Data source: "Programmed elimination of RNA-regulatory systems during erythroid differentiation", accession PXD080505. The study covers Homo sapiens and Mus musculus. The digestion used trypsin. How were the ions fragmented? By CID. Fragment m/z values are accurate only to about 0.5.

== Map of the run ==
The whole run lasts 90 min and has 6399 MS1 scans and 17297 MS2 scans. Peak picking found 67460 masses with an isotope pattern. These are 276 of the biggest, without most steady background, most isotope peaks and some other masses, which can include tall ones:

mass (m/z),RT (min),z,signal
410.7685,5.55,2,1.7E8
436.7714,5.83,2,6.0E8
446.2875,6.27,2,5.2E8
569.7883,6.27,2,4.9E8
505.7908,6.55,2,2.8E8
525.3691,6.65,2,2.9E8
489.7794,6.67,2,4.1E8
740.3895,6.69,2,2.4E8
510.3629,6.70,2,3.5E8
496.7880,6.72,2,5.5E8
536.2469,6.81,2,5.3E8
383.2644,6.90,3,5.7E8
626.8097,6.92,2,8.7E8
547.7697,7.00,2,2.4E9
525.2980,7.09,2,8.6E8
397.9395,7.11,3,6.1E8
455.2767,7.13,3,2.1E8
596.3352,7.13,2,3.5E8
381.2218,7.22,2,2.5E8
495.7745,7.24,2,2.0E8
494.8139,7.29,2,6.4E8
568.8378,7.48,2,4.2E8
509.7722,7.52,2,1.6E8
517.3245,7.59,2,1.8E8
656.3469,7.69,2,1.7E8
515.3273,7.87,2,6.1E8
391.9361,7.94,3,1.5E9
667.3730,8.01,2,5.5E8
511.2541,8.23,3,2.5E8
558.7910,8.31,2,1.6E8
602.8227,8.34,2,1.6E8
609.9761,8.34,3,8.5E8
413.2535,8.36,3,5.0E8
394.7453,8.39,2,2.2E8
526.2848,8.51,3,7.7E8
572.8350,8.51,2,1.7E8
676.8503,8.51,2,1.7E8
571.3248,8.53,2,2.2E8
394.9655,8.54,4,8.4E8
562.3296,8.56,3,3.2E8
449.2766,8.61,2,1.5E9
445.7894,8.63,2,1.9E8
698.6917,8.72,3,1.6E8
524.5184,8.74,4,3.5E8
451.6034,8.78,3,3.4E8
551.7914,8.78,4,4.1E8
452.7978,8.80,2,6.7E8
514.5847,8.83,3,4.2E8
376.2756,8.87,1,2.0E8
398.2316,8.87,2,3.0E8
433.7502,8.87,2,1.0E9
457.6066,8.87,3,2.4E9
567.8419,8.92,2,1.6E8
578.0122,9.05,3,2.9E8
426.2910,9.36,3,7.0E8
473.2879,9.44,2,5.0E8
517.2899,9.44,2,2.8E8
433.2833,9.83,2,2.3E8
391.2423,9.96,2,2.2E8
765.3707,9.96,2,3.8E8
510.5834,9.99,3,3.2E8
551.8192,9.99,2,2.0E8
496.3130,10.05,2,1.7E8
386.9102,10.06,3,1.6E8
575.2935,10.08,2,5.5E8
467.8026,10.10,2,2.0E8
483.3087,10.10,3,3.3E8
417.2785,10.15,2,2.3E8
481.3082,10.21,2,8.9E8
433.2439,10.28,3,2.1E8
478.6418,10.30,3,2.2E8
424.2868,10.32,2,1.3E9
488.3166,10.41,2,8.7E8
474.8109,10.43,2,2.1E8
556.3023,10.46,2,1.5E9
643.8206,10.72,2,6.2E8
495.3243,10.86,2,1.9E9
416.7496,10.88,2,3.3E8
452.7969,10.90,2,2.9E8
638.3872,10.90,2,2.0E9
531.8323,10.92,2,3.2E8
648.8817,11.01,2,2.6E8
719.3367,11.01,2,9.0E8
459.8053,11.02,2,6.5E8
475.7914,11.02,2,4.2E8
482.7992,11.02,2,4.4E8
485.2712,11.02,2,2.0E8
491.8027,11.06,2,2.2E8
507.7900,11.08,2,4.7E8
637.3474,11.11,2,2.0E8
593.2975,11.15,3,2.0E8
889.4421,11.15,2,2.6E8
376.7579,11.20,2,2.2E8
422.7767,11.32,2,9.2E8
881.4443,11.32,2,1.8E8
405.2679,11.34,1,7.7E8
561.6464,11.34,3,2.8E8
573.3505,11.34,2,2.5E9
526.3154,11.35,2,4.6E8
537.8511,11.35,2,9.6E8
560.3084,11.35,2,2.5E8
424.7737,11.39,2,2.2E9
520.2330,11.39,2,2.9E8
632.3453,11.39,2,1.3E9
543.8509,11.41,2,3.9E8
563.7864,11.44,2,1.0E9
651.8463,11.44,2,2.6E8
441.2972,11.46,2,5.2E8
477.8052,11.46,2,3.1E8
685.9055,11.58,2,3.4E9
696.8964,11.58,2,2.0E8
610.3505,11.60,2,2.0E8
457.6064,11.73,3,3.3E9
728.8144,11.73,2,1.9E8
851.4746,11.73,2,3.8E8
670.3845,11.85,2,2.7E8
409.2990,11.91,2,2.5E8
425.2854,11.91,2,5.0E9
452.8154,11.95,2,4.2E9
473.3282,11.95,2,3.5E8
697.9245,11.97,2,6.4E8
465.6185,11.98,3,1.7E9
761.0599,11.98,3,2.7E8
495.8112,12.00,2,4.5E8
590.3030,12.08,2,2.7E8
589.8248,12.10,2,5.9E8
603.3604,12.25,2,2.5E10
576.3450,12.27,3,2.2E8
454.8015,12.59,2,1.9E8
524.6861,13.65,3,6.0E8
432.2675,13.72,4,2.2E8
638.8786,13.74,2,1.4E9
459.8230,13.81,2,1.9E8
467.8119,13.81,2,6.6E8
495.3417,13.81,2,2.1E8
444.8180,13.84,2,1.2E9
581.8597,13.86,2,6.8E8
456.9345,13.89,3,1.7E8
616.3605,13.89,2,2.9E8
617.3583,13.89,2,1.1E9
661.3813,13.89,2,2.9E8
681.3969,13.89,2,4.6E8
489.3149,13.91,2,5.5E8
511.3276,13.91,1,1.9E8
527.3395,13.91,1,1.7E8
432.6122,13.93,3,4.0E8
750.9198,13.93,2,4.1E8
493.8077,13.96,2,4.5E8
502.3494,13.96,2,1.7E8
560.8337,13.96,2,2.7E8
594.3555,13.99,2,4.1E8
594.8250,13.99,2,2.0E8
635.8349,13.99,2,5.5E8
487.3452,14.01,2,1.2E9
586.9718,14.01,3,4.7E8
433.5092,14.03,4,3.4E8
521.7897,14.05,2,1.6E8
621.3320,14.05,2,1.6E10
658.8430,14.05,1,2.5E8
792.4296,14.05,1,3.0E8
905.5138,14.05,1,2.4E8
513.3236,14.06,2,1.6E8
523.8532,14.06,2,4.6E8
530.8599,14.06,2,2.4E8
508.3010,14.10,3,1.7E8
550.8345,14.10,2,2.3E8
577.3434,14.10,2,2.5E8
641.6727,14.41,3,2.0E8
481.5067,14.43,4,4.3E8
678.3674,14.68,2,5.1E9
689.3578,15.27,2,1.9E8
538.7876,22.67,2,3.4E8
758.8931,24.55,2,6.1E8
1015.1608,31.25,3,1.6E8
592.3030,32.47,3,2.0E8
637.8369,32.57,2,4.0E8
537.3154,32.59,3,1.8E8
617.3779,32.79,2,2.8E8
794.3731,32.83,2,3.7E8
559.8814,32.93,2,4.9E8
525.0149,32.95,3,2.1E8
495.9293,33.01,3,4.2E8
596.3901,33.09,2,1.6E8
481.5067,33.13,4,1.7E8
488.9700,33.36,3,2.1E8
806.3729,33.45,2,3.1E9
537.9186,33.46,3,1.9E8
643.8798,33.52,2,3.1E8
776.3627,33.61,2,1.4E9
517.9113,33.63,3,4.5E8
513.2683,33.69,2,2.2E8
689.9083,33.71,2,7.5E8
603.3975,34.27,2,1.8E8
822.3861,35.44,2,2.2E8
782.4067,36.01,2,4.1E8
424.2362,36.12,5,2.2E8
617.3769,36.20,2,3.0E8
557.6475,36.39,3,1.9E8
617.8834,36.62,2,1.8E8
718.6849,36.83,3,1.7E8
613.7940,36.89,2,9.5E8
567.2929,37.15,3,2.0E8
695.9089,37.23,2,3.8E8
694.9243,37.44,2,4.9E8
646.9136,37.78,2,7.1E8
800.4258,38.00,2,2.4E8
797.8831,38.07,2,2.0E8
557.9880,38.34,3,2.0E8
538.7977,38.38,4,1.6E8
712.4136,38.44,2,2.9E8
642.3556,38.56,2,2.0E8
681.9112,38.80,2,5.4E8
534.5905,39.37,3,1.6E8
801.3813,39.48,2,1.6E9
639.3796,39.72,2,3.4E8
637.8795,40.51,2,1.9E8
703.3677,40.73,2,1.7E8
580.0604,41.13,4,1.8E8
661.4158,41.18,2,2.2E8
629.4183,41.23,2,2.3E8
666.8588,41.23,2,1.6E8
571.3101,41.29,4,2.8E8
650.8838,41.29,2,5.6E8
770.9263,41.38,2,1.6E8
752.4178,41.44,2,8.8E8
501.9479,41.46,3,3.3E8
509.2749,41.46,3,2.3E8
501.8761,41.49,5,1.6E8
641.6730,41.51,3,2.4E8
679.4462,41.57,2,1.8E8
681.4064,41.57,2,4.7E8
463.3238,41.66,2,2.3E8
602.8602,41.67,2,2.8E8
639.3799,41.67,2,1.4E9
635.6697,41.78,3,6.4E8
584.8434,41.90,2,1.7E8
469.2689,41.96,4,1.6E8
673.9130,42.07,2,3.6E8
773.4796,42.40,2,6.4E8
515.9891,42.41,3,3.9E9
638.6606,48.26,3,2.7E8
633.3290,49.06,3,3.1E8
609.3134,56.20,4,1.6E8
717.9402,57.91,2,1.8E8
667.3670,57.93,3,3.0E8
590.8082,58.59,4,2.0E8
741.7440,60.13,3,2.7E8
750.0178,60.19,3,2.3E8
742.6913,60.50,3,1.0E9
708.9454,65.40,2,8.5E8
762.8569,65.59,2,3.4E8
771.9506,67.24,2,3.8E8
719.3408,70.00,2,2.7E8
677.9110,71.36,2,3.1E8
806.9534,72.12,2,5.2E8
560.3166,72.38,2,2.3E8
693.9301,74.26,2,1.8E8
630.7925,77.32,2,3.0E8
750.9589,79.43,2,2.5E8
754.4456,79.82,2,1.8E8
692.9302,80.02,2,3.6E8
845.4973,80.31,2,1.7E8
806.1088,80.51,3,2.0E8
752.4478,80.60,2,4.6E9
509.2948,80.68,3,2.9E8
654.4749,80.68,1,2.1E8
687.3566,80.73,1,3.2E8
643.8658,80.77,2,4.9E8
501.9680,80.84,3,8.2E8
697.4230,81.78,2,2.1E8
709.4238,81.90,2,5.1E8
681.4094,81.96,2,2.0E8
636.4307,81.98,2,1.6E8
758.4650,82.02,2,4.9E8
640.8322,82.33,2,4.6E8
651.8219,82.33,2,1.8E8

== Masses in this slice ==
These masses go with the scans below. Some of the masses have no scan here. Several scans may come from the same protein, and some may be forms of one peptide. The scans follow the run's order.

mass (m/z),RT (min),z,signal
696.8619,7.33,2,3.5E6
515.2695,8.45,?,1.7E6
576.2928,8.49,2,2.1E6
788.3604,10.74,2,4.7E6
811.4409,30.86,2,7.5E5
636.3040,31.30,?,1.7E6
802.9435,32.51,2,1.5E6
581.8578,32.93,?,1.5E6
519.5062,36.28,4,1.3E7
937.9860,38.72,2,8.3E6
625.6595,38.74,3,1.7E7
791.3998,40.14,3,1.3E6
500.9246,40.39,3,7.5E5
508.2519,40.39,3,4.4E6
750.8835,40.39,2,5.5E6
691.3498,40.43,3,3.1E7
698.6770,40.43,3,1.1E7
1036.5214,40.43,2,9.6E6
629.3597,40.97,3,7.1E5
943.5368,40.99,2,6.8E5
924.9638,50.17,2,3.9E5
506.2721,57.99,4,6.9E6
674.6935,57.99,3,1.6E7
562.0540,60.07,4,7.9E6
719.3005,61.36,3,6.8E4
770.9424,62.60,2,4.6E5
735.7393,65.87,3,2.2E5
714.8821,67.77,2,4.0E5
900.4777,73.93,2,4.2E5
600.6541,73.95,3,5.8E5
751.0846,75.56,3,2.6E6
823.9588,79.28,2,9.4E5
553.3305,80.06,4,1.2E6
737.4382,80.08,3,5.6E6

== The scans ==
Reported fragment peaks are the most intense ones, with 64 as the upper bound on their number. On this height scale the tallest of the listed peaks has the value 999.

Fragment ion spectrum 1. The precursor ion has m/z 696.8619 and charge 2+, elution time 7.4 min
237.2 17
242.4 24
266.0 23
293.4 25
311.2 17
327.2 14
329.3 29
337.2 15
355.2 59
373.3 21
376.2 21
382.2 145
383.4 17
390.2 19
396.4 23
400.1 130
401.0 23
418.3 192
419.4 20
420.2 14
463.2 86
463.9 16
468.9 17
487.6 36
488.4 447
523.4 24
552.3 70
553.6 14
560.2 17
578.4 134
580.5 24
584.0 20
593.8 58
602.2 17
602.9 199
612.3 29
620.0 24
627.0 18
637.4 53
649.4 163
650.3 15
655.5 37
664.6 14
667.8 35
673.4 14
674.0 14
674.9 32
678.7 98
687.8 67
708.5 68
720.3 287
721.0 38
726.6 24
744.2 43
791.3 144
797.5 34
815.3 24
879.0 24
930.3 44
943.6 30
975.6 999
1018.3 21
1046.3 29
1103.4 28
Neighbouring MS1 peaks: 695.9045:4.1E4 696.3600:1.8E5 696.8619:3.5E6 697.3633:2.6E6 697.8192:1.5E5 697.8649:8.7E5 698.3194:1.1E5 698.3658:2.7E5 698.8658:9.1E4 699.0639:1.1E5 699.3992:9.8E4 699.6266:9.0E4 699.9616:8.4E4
Peak annotations: 376.2 y1 +K(+229.16) | 463.2 y2 +S | 578.4 y3 +D | 649.4 y4 +A | 720.3 y5 +A | 791.3 y6 +A | 975.6 y8 +PS | 488.4 y8²⁺ | 1046.3 y9 +A | 1103.4 y10 +G | 552.3 y10²⁺ | 602.9 y11²⁺ +T | 418.3 b5 | 602.2 b7 +PS | 744.2 b9 +AA | 815.3 b10 +A | 930.3 b11 +D | 400.1 b5-H2O | 687.8 precursor-H2O²⁺ | 401.0 b5-H2O 13C | 419.4 b5 13C | 650.3 y4 13C
Assignment: STTGAPSAAADSK(+229.16) [secure]

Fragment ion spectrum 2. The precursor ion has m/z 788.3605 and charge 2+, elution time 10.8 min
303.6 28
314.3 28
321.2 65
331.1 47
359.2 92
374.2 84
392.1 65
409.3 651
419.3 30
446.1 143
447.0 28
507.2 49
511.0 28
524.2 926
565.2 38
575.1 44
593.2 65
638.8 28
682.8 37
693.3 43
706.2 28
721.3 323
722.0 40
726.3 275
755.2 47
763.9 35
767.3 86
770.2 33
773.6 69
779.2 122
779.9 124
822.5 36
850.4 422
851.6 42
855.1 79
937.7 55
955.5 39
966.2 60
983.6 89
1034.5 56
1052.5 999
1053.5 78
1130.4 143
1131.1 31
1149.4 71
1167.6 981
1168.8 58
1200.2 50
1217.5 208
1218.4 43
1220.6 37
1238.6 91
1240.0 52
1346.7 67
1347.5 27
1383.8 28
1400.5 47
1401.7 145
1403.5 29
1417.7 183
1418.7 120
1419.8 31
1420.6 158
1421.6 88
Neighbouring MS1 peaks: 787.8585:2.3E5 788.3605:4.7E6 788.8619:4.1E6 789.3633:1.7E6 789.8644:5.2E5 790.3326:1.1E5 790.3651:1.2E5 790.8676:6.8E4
Peak annotations: 409.3 y3 +AYR | 524.2 y4 +D | 726.3 y6 +SD | 983.6 y8 +QE | 1130.4 y9 +F | 1217.5 y10 +S | 359.2 b1 +(+229.16)-E | 446.1 b2 +S | 593.2 b3 +F | 721.3 b4 +Q | 850.4 b5 +E | 1052.5 b7 +SD | 1167.6 b8 +D | 1238.6 b9 +A | 1401.7 b10 +Y | 321.2 y2-NH3 | 392.1 y3-NH3 | 507.2 y4-NH3 | 1034.5 b7-H2O | 1149.4 b8-H2O | 1220.6 b9-H2O | 331.1 a1 | 565.2 a3 | 693.3 a4 | 822.5 a5 | 779.2 precursor-H2O²⁺ | 447.0 b2 13C | 1053.5 b7 13C | 1168.8 b8 13C | 1218.4 y10 13C
Assignment: (+229.16)-ESFQESDDAYR [secure]

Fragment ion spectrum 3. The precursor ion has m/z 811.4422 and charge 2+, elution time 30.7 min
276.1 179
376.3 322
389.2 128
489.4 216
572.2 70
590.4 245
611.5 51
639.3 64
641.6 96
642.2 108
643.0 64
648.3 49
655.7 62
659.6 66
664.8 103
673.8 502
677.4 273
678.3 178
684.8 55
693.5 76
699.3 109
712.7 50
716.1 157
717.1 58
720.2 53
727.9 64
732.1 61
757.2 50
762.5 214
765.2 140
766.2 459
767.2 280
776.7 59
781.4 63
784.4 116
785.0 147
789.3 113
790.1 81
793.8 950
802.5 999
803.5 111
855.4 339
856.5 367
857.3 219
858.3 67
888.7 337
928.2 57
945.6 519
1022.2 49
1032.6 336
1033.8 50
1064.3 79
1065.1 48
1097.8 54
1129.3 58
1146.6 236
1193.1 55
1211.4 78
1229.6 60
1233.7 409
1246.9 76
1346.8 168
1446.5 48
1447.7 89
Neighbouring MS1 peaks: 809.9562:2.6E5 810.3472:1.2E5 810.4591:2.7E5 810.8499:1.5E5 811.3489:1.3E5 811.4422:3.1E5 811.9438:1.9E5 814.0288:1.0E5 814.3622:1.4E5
Peak annotations: 376.3 y1 +K(+229.16) | 489.4 y2 +I | 590.4 y3 +T | 888.7 y6 +PNS | 945.6 y7 +G | 1032.6 y8 +S | 1146.6 y9 +N | 1233.7 y10 +S | 1346.8 y11 +L | 673.8 y11²⁺ | 276.1 b2 +FQ | 389.2 b3 +L | 572.2 b5-H2O | 1229.6 b12-NH3 | 677.4 y4 or b6 | 802.5 precursor-H2O²⁺
Assignment: FQLSNSGPNSTIK(+229.16) [uncertain]; else FQLSNSGPNSTLK(+229.16) [uncertain]
The sequence fits with Ile and with Leu.

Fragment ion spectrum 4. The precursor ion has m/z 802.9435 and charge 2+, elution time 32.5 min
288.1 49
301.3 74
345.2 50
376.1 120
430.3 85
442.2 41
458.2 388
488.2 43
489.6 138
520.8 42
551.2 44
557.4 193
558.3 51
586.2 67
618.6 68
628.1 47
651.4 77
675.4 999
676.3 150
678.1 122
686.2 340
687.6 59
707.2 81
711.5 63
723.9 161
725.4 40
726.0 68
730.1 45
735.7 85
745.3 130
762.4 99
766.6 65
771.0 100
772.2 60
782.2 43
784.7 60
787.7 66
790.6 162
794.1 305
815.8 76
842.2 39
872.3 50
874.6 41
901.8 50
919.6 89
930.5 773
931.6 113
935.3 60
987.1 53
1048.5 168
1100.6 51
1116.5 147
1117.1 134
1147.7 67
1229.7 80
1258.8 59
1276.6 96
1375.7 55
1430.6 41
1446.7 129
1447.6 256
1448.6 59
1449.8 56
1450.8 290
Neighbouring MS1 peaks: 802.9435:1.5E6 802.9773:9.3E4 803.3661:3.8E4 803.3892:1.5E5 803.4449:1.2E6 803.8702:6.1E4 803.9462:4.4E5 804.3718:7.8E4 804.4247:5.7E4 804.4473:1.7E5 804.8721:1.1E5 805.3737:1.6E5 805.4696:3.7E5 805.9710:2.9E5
Peak annotations: 376.1 y1 +K(+229.16) | 489.6 y2 +L | 618.6 y3 +E | 675.4 y4 +G | 790.6 y5 +D | 919.6 y6 +E | 1048.5 y7 +E | 1147.7 y8 +V | 1276.6 y9 +E | 458.2 b2 +(+229.16)-VE | 557.4 b3 +V | 686.2 b4 +E | 930.5 b6 +ED | 1116.5 b8 +GE | 1229.7 b9 +L | 301.3 a1 | 430.3 a2 | 794.1 precursor-H2O²⁺ | 558.3 b3 13C | 676.3 y4 13C | 931.6 b6 13C
Assignment: (+229.16)-VEVEEDGELK(+229.16) [secure]

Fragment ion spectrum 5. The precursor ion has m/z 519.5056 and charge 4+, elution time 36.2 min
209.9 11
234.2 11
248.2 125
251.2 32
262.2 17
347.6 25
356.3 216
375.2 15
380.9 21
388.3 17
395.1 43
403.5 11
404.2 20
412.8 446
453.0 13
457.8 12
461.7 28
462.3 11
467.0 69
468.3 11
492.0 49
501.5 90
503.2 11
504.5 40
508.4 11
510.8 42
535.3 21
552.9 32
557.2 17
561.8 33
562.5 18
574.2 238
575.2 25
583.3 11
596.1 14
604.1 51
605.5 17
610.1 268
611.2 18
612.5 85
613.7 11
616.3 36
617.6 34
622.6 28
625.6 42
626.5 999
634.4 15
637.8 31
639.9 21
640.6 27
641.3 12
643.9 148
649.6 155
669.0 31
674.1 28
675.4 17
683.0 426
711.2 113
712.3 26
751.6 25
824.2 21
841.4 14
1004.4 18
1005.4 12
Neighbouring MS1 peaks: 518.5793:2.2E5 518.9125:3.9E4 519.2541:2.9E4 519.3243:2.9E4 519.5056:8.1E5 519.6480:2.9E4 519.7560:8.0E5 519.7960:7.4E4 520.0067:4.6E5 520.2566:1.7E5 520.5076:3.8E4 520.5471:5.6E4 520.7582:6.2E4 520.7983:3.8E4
Peak annotations: no ion series assigned
Assignment: no reliable match

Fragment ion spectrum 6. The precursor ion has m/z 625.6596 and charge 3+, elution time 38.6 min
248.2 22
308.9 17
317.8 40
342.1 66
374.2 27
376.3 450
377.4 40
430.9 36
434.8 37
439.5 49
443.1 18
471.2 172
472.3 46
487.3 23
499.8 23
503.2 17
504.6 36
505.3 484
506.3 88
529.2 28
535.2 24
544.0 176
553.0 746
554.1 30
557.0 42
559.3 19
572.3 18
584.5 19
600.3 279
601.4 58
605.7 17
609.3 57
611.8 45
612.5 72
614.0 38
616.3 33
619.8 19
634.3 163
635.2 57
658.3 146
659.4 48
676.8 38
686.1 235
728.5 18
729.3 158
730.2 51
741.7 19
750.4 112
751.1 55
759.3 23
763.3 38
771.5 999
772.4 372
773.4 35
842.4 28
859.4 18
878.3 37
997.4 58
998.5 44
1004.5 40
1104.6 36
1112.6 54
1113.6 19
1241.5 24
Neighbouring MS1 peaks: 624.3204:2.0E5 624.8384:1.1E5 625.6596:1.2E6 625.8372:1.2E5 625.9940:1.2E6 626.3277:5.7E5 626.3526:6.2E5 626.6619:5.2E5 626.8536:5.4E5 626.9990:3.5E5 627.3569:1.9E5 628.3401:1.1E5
Peak annotations: 376.3 y1 +K(+229.16) | 505.3 y2 +E | 634.3 y3 +E | 317.8 y3²⁺ | 763.3 y4 +E | 878.3 y5 +D | 1104.6 y7 +PE | 553.0 y7²⁺ | 609.3 y8²⁺ +L | 529.2 b3 +(+229.16)-EGL | 658.3 b4 +E | 771.5 b5 +L | 434.8 b6²⁺ +P | 1112.6 b8 +ED | 557.0 b8²⁺ | 686.1 b10²⁺ +EE | 487.3 y2-H2O | 616.3 y3-H2O | 544.0 y7-H2O²⁺ | 600.3 y8-H2O²⁺ | 612.5 b9-H2O²⁺ | 676.8 b10-H2O²⁺ | 377.4 y1 13C | 506.3 y2 13C | 635.2 y3 13C | 659.4 b4 13C | 772.4 b5 13C | 1113.6 b8 13C
Assignment: (+229.16)-EGLELPEDEEEK(+229.16) [secure]

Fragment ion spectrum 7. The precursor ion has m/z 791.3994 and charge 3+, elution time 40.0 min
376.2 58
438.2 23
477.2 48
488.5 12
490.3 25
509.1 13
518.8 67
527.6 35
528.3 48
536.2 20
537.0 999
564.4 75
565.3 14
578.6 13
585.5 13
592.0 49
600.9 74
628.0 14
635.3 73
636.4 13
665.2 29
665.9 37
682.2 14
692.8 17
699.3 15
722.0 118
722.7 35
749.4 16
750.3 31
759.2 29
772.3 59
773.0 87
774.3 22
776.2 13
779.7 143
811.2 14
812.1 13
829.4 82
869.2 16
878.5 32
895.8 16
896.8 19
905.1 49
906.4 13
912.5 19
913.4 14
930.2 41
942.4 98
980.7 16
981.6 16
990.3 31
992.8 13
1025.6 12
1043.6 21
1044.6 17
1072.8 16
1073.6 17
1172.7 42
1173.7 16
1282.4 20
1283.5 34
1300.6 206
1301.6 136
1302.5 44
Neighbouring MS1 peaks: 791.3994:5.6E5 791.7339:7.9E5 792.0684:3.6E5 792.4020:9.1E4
Peak annotations: 376.2 y1 +K(+229.16) | 477.2 y2 +T | 564.4 y3 +S | 635.3 y4 +A | 750.3 y5 +D | 878.5 y6 +Q | 537.0 y8²⁺ +PP | 600.9 y9²⁺ +Q | 665.2 y10²⁺ +E | 722.0 y11²⁺ +L | 942.4 y15²⁺ | 490.3 b5 | 829.4 b8 +PEL | 1043.6 b10 +TL | 1300.6 b12 +EQ | 905.1 b17²⁺ | 565.3 y3 13C | 636.4 y4 13C | 1044.6 b10 13C | 1301.6 b12 13C
Assignment: MAGETPELTLEQPPQDASTK(+229.16) [secure]

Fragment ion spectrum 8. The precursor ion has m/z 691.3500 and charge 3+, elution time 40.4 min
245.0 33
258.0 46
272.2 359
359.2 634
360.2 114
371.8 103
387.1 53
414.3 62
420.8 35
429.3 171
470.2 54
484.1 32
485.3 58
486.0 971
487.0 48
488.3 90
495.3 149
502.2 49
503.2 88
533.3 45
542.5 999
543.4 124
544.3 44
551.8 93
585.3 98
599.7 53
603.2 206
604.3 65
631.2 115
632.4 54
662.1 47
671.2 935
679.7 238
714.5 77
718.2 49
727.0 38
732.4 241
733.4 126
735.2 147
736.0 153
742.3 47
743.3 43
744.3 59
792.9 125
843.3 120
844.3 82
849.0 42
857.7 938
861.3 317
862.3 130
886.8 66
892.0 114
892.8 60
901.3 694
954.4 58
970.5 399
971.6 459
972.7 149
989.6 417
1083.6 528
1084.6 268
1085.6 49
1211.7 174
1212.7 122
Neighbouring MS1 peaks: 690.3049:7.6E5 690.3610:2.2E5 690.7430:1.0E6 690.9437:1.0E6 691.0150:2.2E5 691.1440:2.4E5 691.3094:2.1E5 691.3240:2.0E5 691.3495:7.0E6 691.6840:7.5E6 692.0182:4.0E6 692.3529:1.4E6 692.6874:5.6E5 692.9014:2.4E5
Peak annotations: 272.2 y2 +PR | 359.2 y3 +S | 488.3 y4 +E | 603.2 y5 +D | 732.4 y6 +E | 861.3 y7 +E | 989.6 y8 +Q | 495.3 y8²⁺ | 551.8 y9²⁺ +L | 414.3 b2 +(+229.16)-AI | 742.3 b5 +EQA | 371.8 b5²⁺ | 429.3 b6²⁺ +D | 970.5 b7 +L | 1083.6 b8 +L | 542.5 b8²⁺ | 1211.7 b9 +Q | 671.2 b10²⁺ +E | 792.9 b12²⁺ +ED | 857.7 b13²⁺ +E | 901.3 b14²⁺ +S | 470.2 y4-H2O | 585.3 y5-H2O | 843.3 y7-H2O | 662.1 b10-H2O²⁺ | 892.0 b14-H2O²⁺ | 360.2 y3 13C | 604.3 y5 13C | 733.4 y6 13C | 844.3 y7-H2O 13C | 862.3 y7 13C | 1084.6 b8 13C | 1212.7 b9 13C
Assignment: (+229.16)-AIEQADLLQEEDESPR [secure]

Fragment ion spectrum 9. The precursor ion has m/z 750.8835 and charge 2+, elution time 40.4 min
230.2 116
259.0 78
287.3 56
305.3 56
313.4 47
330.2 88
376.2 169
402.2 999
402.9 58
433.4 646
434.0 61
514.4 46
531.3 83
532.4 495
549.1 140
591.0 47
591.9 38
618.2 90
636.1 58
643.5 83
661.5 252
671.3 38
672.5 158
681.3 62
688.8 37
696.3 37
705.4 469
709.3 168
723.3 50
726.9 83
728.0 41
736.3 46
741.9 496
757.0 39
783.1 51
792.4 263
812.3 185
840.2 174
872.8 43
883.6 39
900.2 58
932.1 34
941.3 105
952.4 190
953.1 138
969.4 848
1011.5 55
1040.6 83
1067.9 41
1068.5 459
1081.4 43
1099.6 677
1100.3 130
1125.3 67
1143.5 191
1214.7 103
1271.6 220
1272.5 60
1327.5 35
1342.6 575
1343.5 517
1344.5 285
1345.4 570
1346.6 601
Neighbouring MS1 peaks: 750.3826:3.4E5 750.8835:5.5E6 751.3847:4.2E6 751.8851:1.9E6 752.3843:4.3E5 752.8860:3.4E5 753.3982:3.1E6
Peak annotations: 376.2 y1 +K(+229.16) | 433.4 y2 +G | 532.4 y3 +V | 661.5 y4 +E | 792.4 y5 +M | 952.4 y6 +C(+57.02) | 1099.6 y7 +F | 1214.7 y8 +D | 287.3 b1 +(+229.16)-G | 402.2 b2 +D | 549.1 b3 +F | 709.3 b4 +C(+57.02) | 840.2 b5 +M | 969.4 b6 +E | 1068.5 b7 +V | 514.4 y3-H2O | 643.5 y4-H2O | 531.3 b3-H2O | 259.0 a1 | 681.3 a4 | 812.3 a5 | 741.9 precursor-H2O²⁺
Assignment: (+229.16)-GDFC(+57.02)MEVGK(+229.16) [secure]

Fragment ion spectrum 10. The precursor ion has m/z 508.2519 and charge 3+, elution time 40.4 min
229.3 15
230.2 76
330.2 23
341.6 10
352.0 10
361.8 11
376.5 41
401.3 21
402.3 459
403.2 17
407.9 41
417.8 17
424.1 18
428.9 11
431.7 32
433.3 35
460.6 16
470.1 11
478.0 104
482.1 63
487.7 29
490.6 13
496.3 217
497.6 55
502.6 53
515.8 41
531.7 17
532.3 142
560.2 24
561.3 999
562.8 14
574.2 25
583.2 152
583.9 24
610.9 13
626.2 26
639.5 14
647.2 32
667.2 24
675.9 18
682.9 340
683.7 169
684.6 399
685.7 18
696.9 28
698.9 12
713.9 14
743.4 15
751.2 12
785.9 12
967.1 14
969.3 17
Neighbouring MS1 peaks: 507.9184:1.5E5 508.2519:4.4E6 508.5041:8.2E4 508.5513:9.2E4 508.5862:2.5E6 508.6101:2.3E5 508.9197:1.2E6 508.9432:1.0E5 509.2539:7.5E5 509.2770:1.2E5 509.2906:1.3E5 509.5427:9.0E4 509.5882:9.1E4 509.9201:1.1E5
Compared with scan 9, this peptide measures about 21.98 Da heavier. Recurring here: that scan's b2, y1, y2 and y3.
Peak annotations: 376.5 y1 +K(+229.16) | 433.3 y2 +G | 532.3 y3 +V | 407.9 y5²⁺ +ME(+21.98) | 561.3 y7²⁺ +FC(+57.02) | 402.3 b2 +(+229.16)-GD | 496.3 b6²⁺ | 502.6 precursor-H2O³⁺ | 403.2 b2 13C
Assignment: (+229.16)-GDFC(+57.02)MEVGK(+229.16) and a sodium ion in place of a proton (+21.982 Da), position not fixed by the fragments [probable]

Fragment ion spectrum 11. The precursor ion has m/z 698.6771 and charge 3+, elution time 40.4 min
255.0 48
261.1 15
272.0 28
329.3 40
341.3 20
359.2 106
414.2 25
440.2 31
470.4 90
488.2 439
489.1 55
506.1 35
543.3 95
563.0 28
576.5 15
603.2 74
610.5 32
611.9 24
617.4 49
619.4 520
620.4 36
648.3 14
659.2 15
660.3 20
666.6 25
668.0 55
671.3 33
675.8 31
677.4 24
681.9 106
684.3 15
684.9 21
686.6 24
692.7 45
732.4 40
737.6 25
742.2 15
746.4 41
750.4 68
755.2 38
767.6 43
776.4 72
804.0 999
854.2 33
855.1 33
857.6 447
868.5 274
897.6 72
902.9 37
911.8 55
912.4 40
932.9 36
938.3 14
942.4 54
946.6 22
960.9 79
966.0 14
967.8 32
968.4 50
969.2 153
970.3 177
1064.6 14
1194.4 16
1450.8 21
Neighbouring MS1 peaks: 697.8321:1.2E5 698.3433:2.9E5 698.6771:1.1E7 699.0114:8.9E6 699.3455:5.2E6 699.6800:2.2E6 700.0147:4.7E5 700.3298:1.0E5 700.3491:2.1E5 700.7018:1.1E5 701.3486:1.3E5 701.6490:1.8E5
Against scan 8, the neutral mass is about 21.98 Da heavier. Shared peaks include that scan's b2, y3, y4 and y5. Shifted by that mass, divided by the ion's charge: scan 8's b10²⁺ to 681.9, b12²⁺ to 804.0, b13²⁺ to 868.5, y8²⁺ to 506.1.
Peak annotations: 359.2 y3 +SPR | 488.2 y4 +E | 603.2 y5 +D | 506.1 y8²⁺ +QE(+21.98)E | 619.4 y10²⁺ +LL | 776.4 y13²⁺ +QAD | 897.6 y15²⁺ +IE | 414.2 b2 +(+229.16)-AI | 543.3 b3 +E | 671.3 b4 +Q | 857.6 b6 +AD | 681.9 b10²⁺ | 746.4 b11²⁺ +E | 804.0 b12²⁺ +D | 868.5 b13²⁺ +E | 902.9 b14-H2O²⁺ | 489.1 y4 13C
Assignment: (+229.16)-AIEQADLLQEEDESPR with a sodium ion in place of a proton (+21.982 Da) (unlocalised) [probable]

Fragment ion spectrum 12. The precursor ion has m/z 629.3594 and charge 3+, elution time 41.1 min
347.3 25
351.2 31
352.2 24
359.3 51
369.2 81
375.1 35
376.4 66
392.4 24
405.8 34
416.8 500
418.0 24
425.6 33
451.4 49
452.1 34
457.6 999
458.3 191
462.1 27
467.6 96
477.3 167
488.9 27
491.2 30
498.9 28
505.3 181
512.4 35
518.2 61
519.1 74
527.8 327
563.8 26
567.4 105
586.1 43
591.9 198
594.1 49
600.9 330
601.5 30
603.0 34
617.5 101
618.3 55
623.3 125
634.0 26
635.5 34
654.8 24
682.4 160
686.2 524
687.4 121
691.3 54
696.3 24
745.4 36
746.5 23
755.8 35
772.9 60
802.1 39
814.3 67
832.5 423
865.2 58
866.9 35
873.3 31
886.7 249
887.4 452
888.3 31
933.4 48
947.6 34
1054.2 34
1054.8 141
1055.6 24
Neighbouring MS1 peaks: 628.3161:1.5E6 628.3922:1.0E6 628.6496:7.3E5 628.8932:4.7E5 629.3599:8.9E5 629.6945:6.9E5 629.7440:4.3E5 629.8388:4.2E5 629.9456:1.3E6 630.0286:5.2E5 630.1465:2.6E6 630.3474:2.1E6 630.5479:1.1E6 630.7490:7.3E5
Peak annotations: 376.4 y1 +K(+229.16) | 505.3 y2 +E | 832.5 y5 +PTE | 416.8 y5²⁺ | 933.4 y6 +T | 467.6 y6²⁺ | 600.9 y9²⁺ +PGL | 686.2 y11²⁺ +GI | 477.3 b8²⁺ | 1054.8 b9 +T | 527.8 b9²⁺ | 617.5 y3-NH3 | 591.9 y9-H2O²⁺ | 567.4 b10-H2O²⁺ | 682.4 b12-H2O²⁺ | 1055.6 b9 13C
Assignment: (+229.16)-QASGIPGLTPTEEK(+229.16) [probable]

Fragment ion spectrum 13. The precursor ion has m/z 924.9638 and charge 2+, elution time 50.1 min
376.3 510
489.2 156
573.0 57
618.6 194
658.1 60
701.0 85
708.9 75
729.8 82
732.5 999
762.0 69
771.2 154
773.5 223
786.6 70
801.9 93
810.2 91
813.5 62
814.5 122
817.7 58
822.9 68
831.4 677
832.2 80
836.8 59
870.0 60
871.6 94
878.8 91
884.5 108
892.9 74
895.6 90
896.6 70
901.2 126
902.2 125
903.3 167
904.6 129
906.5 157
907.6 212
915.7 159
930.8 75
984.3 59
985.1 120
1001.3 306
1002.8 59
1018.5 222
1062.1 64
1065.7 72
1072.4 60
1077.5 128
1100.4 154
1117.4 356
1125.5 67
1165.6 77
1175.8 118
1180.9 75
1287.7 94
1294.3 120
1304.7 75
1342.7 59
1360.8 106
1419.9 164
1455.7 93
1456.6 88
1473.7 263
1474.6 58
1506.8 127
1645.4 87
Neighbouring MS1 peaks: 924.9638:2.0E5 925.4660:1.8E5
Peak annotations: 376.3 y1 +K(+229.16) | 489.2 y2 +L | 618.6 y3 +E | 732.5 y4 +N | 831.4 y5 +V | 930.8 y6 +V | 1175.8 y8 +NM | 1304.7 y9 +E | 1419.9 y10 +D | 1506.8 y11 +S | 1018.5 b9 | 1117.4 b10 +V | 1360.8 b12 +NE | 1473.7 b13 +L | 813.5 y5-H2O | 814.5 y5-NH3 | 1287.7 y9-NH3 | 771.2 b7-NH3 | 1100.4 b10-NH3 | 1342.7 b12-H2O | 1455.7 b13-H2O | 1456.6 b13-H2O 13C | 1474.6 b13 13C
Assignment: DNISDENMVVNELK(+229.16) [secure]

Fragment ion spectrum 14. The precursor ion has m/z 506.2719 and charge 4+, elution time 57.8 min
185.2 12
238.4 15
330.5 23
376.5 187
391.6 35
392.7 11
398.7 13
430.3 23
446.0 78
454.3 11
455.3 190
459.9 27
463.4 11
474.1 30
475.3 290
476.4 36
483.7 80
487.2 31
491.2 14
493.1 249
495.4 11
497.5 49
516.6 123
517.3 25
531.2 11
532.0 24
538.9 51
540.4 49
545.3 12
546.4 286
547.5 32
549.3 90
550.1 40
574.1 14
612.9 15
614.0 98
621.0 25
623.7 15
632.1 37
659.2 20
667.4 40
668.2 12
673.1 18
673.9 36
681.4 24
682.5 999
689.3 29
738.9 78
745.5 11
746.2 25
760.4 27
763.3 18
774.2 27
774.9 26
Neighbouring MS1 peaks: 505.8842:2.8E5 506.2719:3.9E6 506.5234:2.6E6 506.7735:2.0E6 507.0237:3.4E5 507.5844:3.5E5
Peak annotations: 376.5 y1 +K(+229.16) | 475.3 y2 +V | 546.4 y3 +A | 689.3 y9²⁺ | 430.3 b2 +(+229.16)-SL | 760.4 b5 +TND | 614.0 b8²⁺ +WEE(+21.98) | 682.5 b9²⁺ +H | 738.9 b10²⁺ +L | 476.4 y2 13C | 547.5 y3 13C
Assignment: (+229.16)-SLTNDWEEHLAVK(+229.16) and a sodium ion in place of a proton (+21.982 Da), position not fixed by the fragments [probable]

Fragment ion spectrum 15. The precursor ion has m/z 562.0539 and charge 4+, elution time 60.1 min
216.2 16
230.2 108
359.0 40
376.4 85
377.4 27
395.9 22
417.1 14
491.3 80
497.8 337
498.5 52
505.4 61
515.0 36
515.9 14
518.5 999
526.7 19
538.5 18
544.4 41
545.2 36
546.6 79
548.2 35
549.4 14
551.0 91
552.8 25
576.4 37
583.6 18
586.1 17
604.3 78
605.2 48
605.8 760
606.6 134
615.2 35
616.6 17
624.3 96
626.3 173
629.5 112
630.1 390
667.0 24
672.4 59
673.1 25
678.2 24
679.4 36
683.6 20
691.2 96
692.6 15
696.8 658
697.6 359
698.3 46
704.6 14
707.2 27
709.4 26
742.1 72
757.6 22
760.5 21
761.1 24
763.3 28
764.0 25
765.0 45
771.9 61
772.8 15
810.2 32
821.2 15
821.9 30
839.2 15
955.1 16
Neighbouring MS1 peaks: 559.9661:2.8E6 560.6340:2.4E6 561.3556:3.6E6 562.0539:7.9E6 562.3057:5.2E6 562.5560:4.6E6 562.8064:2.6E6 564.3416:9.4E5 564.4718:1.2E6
Peak annotations: no ion series assigned
Assignment: no peptide assigned

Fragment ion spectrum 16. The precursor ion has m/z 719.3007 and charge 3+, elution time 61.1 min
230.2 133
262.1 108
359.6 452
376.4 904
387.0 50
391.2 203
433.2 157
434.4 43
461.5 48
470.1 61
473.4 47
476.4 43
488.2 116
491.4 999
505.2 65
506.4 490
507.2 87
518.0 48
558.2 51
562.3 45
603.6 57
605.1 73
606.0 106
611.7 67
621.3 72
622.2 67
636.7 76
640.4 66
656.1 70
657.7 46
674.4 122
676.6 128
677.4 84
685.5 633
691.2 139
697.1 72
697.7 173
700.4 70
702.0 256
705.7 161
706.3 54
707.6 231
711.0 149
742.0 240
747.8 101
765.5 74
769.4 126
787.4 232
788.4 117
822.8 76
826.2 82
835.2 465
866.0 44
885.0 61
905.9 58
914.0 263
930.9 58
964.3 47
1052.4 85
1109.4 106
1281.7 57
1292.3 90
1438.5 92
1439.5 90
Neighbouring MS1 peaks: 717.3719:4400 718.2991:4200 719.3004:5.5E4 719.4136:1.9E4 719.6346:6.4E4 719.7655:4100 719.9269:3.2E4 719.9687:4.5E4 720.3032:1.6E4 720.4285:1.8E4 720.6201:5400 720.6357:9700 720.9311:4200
Peak annotations: 262.1 y2 +SR | 391.2 y3 +E | 506.4 y4 +D | 621.3 y5 +D | 359.6 y6²⁺ +P | 433.2 y7²⁺ +F | 605.1 y10²⁺ +DDN | 685.5 y11²⁺ +C(+57.02) | 742.0 y12²⁺ +L | 835.2 y13²⁺ +W | 914.0 y15²⁺ +GT | 488.2 b5 | 674.4 b6 +W | 787.4 b7 +L | 1438.5 b12 | 769.4 b7-H2O | 711.0 b12-H2O²⁺ | 788.4 b7 13C | 1439.5 b12 13C
Assignment: TDLGTWLC(+57.02)DDNFPDDESR [secure]

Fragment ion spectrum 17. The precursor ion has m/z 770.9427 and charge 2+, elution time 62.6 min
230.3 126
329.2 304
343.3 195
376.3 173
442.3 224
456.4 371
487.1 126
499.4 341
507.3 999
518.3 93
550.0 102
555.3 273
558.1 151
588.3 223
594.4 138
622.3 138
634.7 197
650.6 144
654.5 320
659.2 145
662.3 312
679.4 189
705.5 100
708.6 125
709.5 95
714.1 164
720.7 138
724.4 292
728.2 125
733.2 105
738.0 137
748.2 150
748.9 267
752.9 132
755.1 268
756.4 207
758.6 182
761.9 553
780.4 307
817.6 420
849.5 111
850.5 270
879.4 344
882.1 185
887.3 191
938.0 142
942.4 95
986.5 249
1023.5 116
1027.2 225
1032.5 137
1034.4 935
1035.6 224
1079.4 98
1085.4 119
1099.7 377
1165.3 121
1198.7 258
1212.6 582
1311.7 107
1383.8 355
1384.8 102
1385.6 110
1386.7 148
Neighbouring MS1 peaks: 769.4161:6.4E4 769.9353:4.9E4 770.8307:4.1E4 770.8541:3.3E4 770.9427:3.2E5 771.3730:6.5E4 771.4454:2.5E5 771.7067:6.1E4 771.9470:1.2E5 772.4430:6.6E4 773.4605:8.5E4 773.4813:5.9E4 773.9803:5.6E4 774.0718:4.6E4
Peak annotations: 376.3 y1 +K(+229.16) | 507.3 y2 +M | 622.3 y3 +D | 679.4 y4 +G | 780.4 y5 +T | 879.4 y6 +V | 1099.7 y8 +GY | 1212.6 y9 +L | 329.2 b1 +(+229.16)-V | 442.3 b2 +L | 499.4 b3 +G | 662.3 b4 +Y | 1034.4 b8 | 761.9 precursor-H2O²⁺ | 1035.6 b8 13C
Assignment: (+229.16)-VLGYVTGDMK(+229.16) [secure]

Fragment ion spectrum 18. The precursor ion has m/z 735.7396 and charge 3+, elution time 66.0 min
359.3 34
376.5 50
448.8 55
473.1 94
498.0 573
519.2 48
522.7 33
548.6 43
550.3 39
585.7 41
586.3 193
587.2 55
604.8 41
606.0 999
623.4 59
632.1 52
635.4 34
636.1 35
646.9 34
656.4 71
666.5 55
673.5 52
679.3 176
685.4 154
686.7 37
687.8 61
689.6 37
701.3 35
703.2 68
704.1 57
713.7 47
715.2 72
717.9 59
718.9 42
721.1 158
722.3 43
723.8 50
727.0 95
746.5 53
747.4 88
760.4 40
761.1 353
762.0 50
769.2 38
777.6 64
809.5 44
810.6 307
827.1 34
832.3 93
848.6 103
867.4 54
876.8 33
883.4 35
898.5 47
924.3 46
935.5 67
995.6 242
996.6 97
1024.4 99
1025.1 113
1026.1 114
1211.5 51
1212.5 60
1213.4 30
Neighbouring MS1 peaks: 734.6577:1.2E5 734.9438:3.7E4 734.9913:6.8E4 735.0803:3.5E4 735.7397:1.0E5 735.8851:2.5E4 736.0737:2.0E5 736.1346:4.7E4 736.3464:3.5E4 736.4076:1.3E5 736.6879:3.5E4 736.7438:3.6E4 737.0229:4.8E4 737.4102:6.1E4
Peak annotations: 586.3 y3 +LD(-18.01)K(+229.16) | 685.4 y4 +V | 848.6 y5 +Y | 995.6 y6 +F | 606.0 b6²⁺ | 679.3 b7²⁺ +F | 761.1 b8²⁺ +Y | 810.6 b9²⁺ +V | 498.0 b4²⁺ or y6²⁺ | 587.2 y3 13C | 996.6 y6 13C
Assignment: (+229.16)-EK(+229.16)YDTDFYVLD(-18.01)K(+229.16) [probable]

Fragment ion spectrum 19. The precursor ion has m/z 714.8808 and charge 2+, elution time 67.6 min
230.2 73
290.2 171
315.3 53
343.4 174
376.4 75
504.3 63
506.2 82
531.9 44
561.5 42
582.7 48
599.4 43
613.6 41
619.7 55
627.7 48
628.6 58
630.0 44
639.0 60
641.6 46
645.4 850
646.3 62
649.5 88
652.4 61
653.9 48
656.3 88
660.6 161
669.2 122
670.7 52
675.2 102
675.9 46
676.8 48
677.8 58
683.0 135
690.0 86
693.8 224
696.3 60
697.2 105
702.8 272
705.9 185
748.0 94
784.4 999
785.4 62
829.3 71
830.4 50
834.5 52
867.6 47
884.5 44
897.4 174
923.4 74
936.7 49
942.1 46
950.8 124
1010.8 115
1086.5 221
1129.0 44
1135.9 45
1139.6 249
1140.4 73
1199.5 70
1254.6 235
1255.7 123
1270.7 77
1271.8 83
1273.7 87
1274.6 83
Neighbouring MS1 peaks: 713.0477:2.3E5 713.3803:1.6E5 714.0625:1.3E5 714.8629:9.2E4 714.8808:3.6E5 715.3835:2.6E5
Peak annotations: 290.2 y2 +DR | 645.4 y5 +ILE | 923.4 y7 +YD | 1086.5 y8 +Y | 343.4 b1 +(+229.16)-L | 506.2 b2 +Y | 669.2 b3 +Y | 784.4 b4 +D | 897.4 b5 +I | 1010.8 b6 +L | 1139.6 b7 +E | 1254.6 b8 +D | 315.3 a1 | 705.9 precursor-H2O²⁺ | 646.3 y5 13C | 785.4 b4 13C | 1140.4 b7 13C | 1255.7 b8 13C
Assignment: (+229.16)-LYYDILEDR [secure]

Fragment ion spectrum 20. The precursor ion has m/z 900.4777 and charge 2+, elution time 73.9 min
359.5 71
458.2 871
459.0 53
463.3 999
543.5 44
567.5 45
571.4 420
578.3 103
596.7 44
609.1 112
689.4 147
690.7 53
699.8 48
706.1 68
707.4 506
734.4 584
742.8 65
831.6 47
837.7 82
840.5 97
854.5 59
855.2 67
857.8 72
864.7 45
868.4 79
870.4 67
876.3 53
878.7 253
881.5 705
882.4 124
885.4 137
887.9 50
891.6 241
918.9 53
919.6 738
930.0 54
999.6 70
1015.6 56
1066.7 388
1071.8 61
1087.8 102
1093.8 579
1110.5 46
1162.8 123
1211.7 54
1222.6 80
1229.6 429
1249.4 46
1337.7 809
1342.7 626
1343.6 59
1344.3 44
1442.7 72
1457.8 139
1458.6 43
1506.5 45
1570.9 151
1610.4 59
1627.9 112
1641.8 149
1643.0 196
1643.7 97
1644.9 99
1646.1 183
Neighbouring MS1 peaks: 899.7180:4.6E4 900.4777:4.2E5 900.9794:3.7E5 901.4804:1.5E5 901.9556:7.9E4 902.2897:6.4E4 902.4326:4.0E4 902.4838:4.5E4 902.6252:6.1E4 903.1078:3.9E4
Peak annotations: 463.3 y2 +SK(+229.16) | 578.3 y3 +D | 707.4 y4 +E | 919.6 y6 +PD | 1066.7 y7 +F | 1229.6 y8 +Y | 1342.7 y9 +I | 1457.8 y10 +D | 458.2 b2 +(+229.16)-LD | 571.4 b3 +I | 734.4 b4 +Y | 881.5 b5 +F | 1093.8 b7 +PD | 1222.6 b8 +E | 1337.7 b9 +D | 689.4 y4-H2O | 1211.7 y8-H2O | 543.5 a3 | 891.6 precursor-H2O²⁺ | 882.4 b5 13C | 1343.6 y9 13C | 1458.6 y10 13C
Assignment: (+229.16)-LDIYFPDEDSK(+229.16) [secure]

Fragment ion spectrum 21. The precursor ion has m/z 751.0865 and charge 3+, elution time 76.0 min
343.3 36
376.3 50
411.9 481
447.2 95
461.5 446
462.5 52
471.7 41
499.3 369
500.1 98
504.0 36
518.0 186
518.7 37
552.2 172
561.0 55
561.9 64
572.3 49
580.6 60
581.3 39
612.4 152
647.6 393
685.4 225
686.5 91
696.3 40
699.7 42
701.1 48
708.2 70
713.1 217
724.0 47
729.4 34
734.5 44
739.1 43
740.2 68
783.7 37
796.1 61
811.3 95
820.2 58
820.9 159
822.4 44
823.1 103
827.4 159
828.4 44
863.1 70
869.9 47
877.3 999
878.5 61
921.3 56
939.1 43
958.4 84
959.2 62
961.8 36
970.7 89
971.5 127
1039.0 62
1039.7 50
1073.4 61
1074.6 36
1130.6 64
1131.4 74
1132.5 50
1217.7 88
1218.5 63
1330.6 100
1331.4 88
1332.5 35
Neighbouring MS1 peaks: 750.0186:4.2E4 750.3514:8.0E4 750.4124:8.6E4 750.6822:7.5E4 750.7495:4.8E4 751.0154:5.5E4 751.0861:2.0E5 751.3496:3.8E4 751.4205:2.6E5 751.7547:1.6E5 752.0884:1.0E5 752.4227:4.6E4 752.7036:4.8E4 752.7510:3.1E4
Peak annotations: 499.3 y5 | 612.4 y6 +L | 827.4 y8 +SQ | 958.4 y9 +M | 1073.4 y10 +D | 1130.6 y11 +G | 1217.7 y12 +S | 1330.6 y13 +L | 343.3 b1 +(+229.16)-I | 572.3 b3 +QT | 685.4 b4 +L | 822.4 b5 +H | 411.9 b5²⁺ | 461.5 b6²⁺ +V | 518.0 b7²⁺ +L | 647.6 b10²⁺ +SGD | 713.1 b11²⁺ +M | 820.9 b13²⁺ +SQ | 877.3 b14²⁺ +L | 1039.0 b18²⁺ | 500.1 y5 13C | 686.5 b4 13C | 828.4 y8 13C | 1074.6 y10 13C | 1331.4 y13 13C
Assignment: (+229.16)-IQTLHVLSGDMSQLPAGVR [secure]

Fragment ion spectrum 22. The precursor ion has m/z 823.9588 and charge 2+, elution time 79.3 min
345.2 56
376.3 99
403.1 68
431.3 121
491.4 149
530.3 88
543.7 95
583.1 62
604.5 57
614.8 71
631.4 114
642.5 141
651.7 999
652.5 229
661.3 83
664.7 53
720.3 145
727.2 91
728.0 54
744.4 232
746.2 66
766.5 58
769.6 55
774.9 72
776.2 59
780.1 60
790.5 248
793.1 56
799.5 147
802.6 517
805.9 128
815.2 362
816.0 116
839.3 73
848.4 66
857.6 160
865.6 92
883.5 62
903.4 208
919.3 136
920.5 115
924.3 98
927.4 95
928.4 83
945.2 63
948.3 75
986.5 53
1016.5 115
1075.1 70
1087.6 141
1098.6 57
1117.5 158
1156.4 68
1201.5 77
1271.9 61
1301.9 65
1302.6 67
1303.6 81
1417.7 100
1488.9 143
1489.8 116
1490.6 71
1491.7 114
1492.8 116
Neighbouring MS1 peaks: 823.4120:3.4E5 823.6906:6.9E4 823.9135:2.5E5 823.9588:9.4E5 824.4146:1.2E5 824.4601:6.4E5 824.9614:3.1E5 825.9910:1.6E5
Peak annotations: 631.4 y6 | 744.4 y7 +I | 857.6 y8 +L | 986.5 y9 +E | 1117.5 y10 +M | 1303.6 y12 +SV | 431.3 b2 +(+229.16)-NS | 530.3 b3 +V | 661.3 b4 +M | 790.5 b5 +E | 903.4 b6 +L | 1016.5 b7 +I | 1087.6 b8 +A | 1201.5 b9 +N | 403.1 a2 | 815.2 precursor-H2O²⁺
Assignment: (+229.16)-NSVMELIANGTLR [secure]

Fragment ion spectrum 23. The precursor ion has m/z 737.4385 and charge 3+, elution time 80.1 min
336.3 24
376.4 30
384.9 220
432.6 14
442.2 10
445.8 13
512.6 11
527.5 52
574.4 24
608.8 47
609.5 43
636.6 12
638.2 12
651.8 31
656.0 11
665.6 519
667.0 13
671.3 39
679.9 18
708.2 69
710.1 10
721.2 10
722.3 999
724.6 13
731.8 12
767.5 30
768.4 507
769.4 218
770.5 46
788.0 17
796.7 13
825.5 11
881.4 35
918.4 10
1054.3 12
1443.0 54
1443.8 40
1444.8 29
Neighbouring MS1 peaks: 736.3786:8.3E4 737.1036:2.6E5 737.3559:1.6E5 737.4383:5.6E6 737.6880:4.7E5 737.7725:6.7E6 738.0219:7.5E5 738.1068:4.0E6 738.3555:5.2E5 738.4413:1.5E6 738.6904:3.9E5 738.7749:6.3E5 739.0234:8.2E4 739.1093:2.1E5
Peak annotations: 376.4 y1 +K(+229.16) | 574.4 y3 +PT | 671.3 y4 +P | 336.3 y4²⁺ | 768.4 y5 +P | 384.9 y5²⁺ | 881.4 y6 +I | 527.5 b7²⁺ | 608.8 b8²⁺ +Y | 665.6 b9²⁺ +L | 1443.0 b10 +I | 722.3 b10²⁺ | 651.8 y9-H2O²⁺ | 769.4 y5 13C | 1443.8 b10 13C
Assignment: (+229.16)-DVIPVHYYLIPPPTK(+229.16) [secure]

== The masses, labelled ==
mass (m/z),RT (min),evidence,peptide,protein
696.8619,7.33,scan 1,STTGAPSAAADSK(+229.16),Hectd1
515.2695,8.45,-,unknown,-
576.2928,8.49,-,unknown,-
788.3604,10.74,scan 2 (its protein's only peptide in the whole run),(+229.16)-ESFQESDDAYR,Tut7 (rests on one peptide)
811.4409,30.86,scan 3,FQLSNSGPNSTIK(+229.16) (I or L uncertain),Esyt2
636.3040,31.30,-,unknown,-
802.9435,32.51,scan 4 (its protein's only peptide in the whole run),(+229.16)-VEVEEDGELK(+229.16),Dnajb3 (rests on one peptide)
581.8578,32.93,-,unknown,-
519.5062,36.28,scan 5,unknown,-
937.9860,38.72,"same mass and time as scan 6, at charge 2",(+229.16)-EGLELPEDEEEK(+229.16),Hsp90aa1 (or a close relative)
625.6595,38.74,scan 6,(+229.16)-EGLELPEDEEEK(+229.16),Hsp90aa1 (or a close relative)
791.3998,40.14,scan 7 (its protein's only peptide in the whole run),MAGETPELTLEQPPQDASTK(+229.16),Bax (rests on one peptide)
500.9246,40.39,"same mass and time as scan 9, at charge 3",(+229.16)-GDFC(+57.02)MEVGK(+229.16),Nme3
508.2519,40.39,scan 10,(+229.16)-GDFC(+57.02)MEVGK(+229.16) with a sodium ion in place of a proton (+21.982 Da); the site is not settled,Nme3
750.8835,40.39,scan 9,(+229.16)-GDFC(+57.02)MEVGK(+229.16),Nme3
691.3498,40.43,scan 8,(+229.16)-AIEQADLLQEEDESPR,Ap1s1
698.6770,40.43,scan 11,"(+229.16)-AIEQADLLQEEDESPR plus a sodium ion in place of a proton (+21.982 Da), site not determined",Ap1s1
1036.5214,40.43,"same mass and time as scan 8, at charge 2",(+229.16)-AIEQADLLQEEDESPR,Ap1s1
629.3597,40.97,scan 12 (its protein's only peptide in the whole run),(+229.16)-QASGIPGLTPTEEK(+229.16),Cyp20a1 (rests on one peptide)
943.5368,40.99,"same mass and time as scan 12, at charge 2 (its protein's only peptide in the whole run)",(+229.16)-QASGIPGLTPTEEK(+229.16),Cyp20a1 (rests on one peptide)
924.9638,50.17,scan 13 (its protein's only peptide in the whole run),DNISDENMVVNELK(+229.16),Acss1 (rests on one peptide)
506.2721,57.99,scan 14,"(+229.16)-SLTNDWEEHLAVK(+229.16) and a sodium ion in place of a proton (+21.982 Da), position not fixed by the fragments",Hsp90aa1
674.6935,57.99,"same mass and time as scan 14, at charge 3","(+229.16)-SLTNDWEEHLAVK(+229.16) and a sodium ion in place of a proton (+21.982 Da), position not fixed by the fragments",Hsp90aa1
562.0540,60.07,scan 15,unknown,-
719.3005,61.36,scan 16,TDLGTWLC(+57.02)DDNFPDDESR,Hectd1
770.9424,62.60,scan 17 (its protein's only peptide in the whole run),(+229.16)-VLGYVTGDMK(+229.16),Slc14a1 (rests on one peptide)
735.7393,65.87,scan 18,(+229.16)-EK(+229.16)YDTDFYVLD(-18.01)K(+229.16),Dars1
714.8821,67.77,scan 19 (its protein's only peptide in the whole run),(+229.16)-LYYDILEDR,Shcbp1 (rests on one peptide)
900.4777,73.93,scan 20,(+229.16)-LDIYFPDEDSK(+229.16),Afmid
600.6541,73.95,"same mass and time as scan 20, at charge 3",(+229.16)-LDIYFPDEDSK(+229.16),Afmid
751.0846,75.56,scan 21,(+229.16)-IQTLHVLSGDMSQLPAGVR,Pck2
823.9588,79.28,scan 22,(+229.16)-NSVMELIANGTLR,Xpo5
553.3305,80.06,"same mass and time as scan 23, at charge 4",(+229.16)-DVIPVHYYLIPPPTK(+229.16),Tpp2
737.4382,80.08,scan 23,(+229.16)-DVIPVHYYLIPPPTK(+229.16),Tpp2

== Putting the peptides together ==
- Scans 1 and 16: 2 peptides of E3 ubiquitin-protein ligase HECTD1 (Hectd1, Q69ZR2). These scans cover residues 259-271 and 2193-2210 of its 2618 residues.
- Scans 6 and 14: 2 peptides of Heat shock protein HSP 90-alpha (Hsp90aa1, P07901). These scans cover residues 316-328 and 548-559 of its 733 residues. 1 of the peptides could also come from a close relative.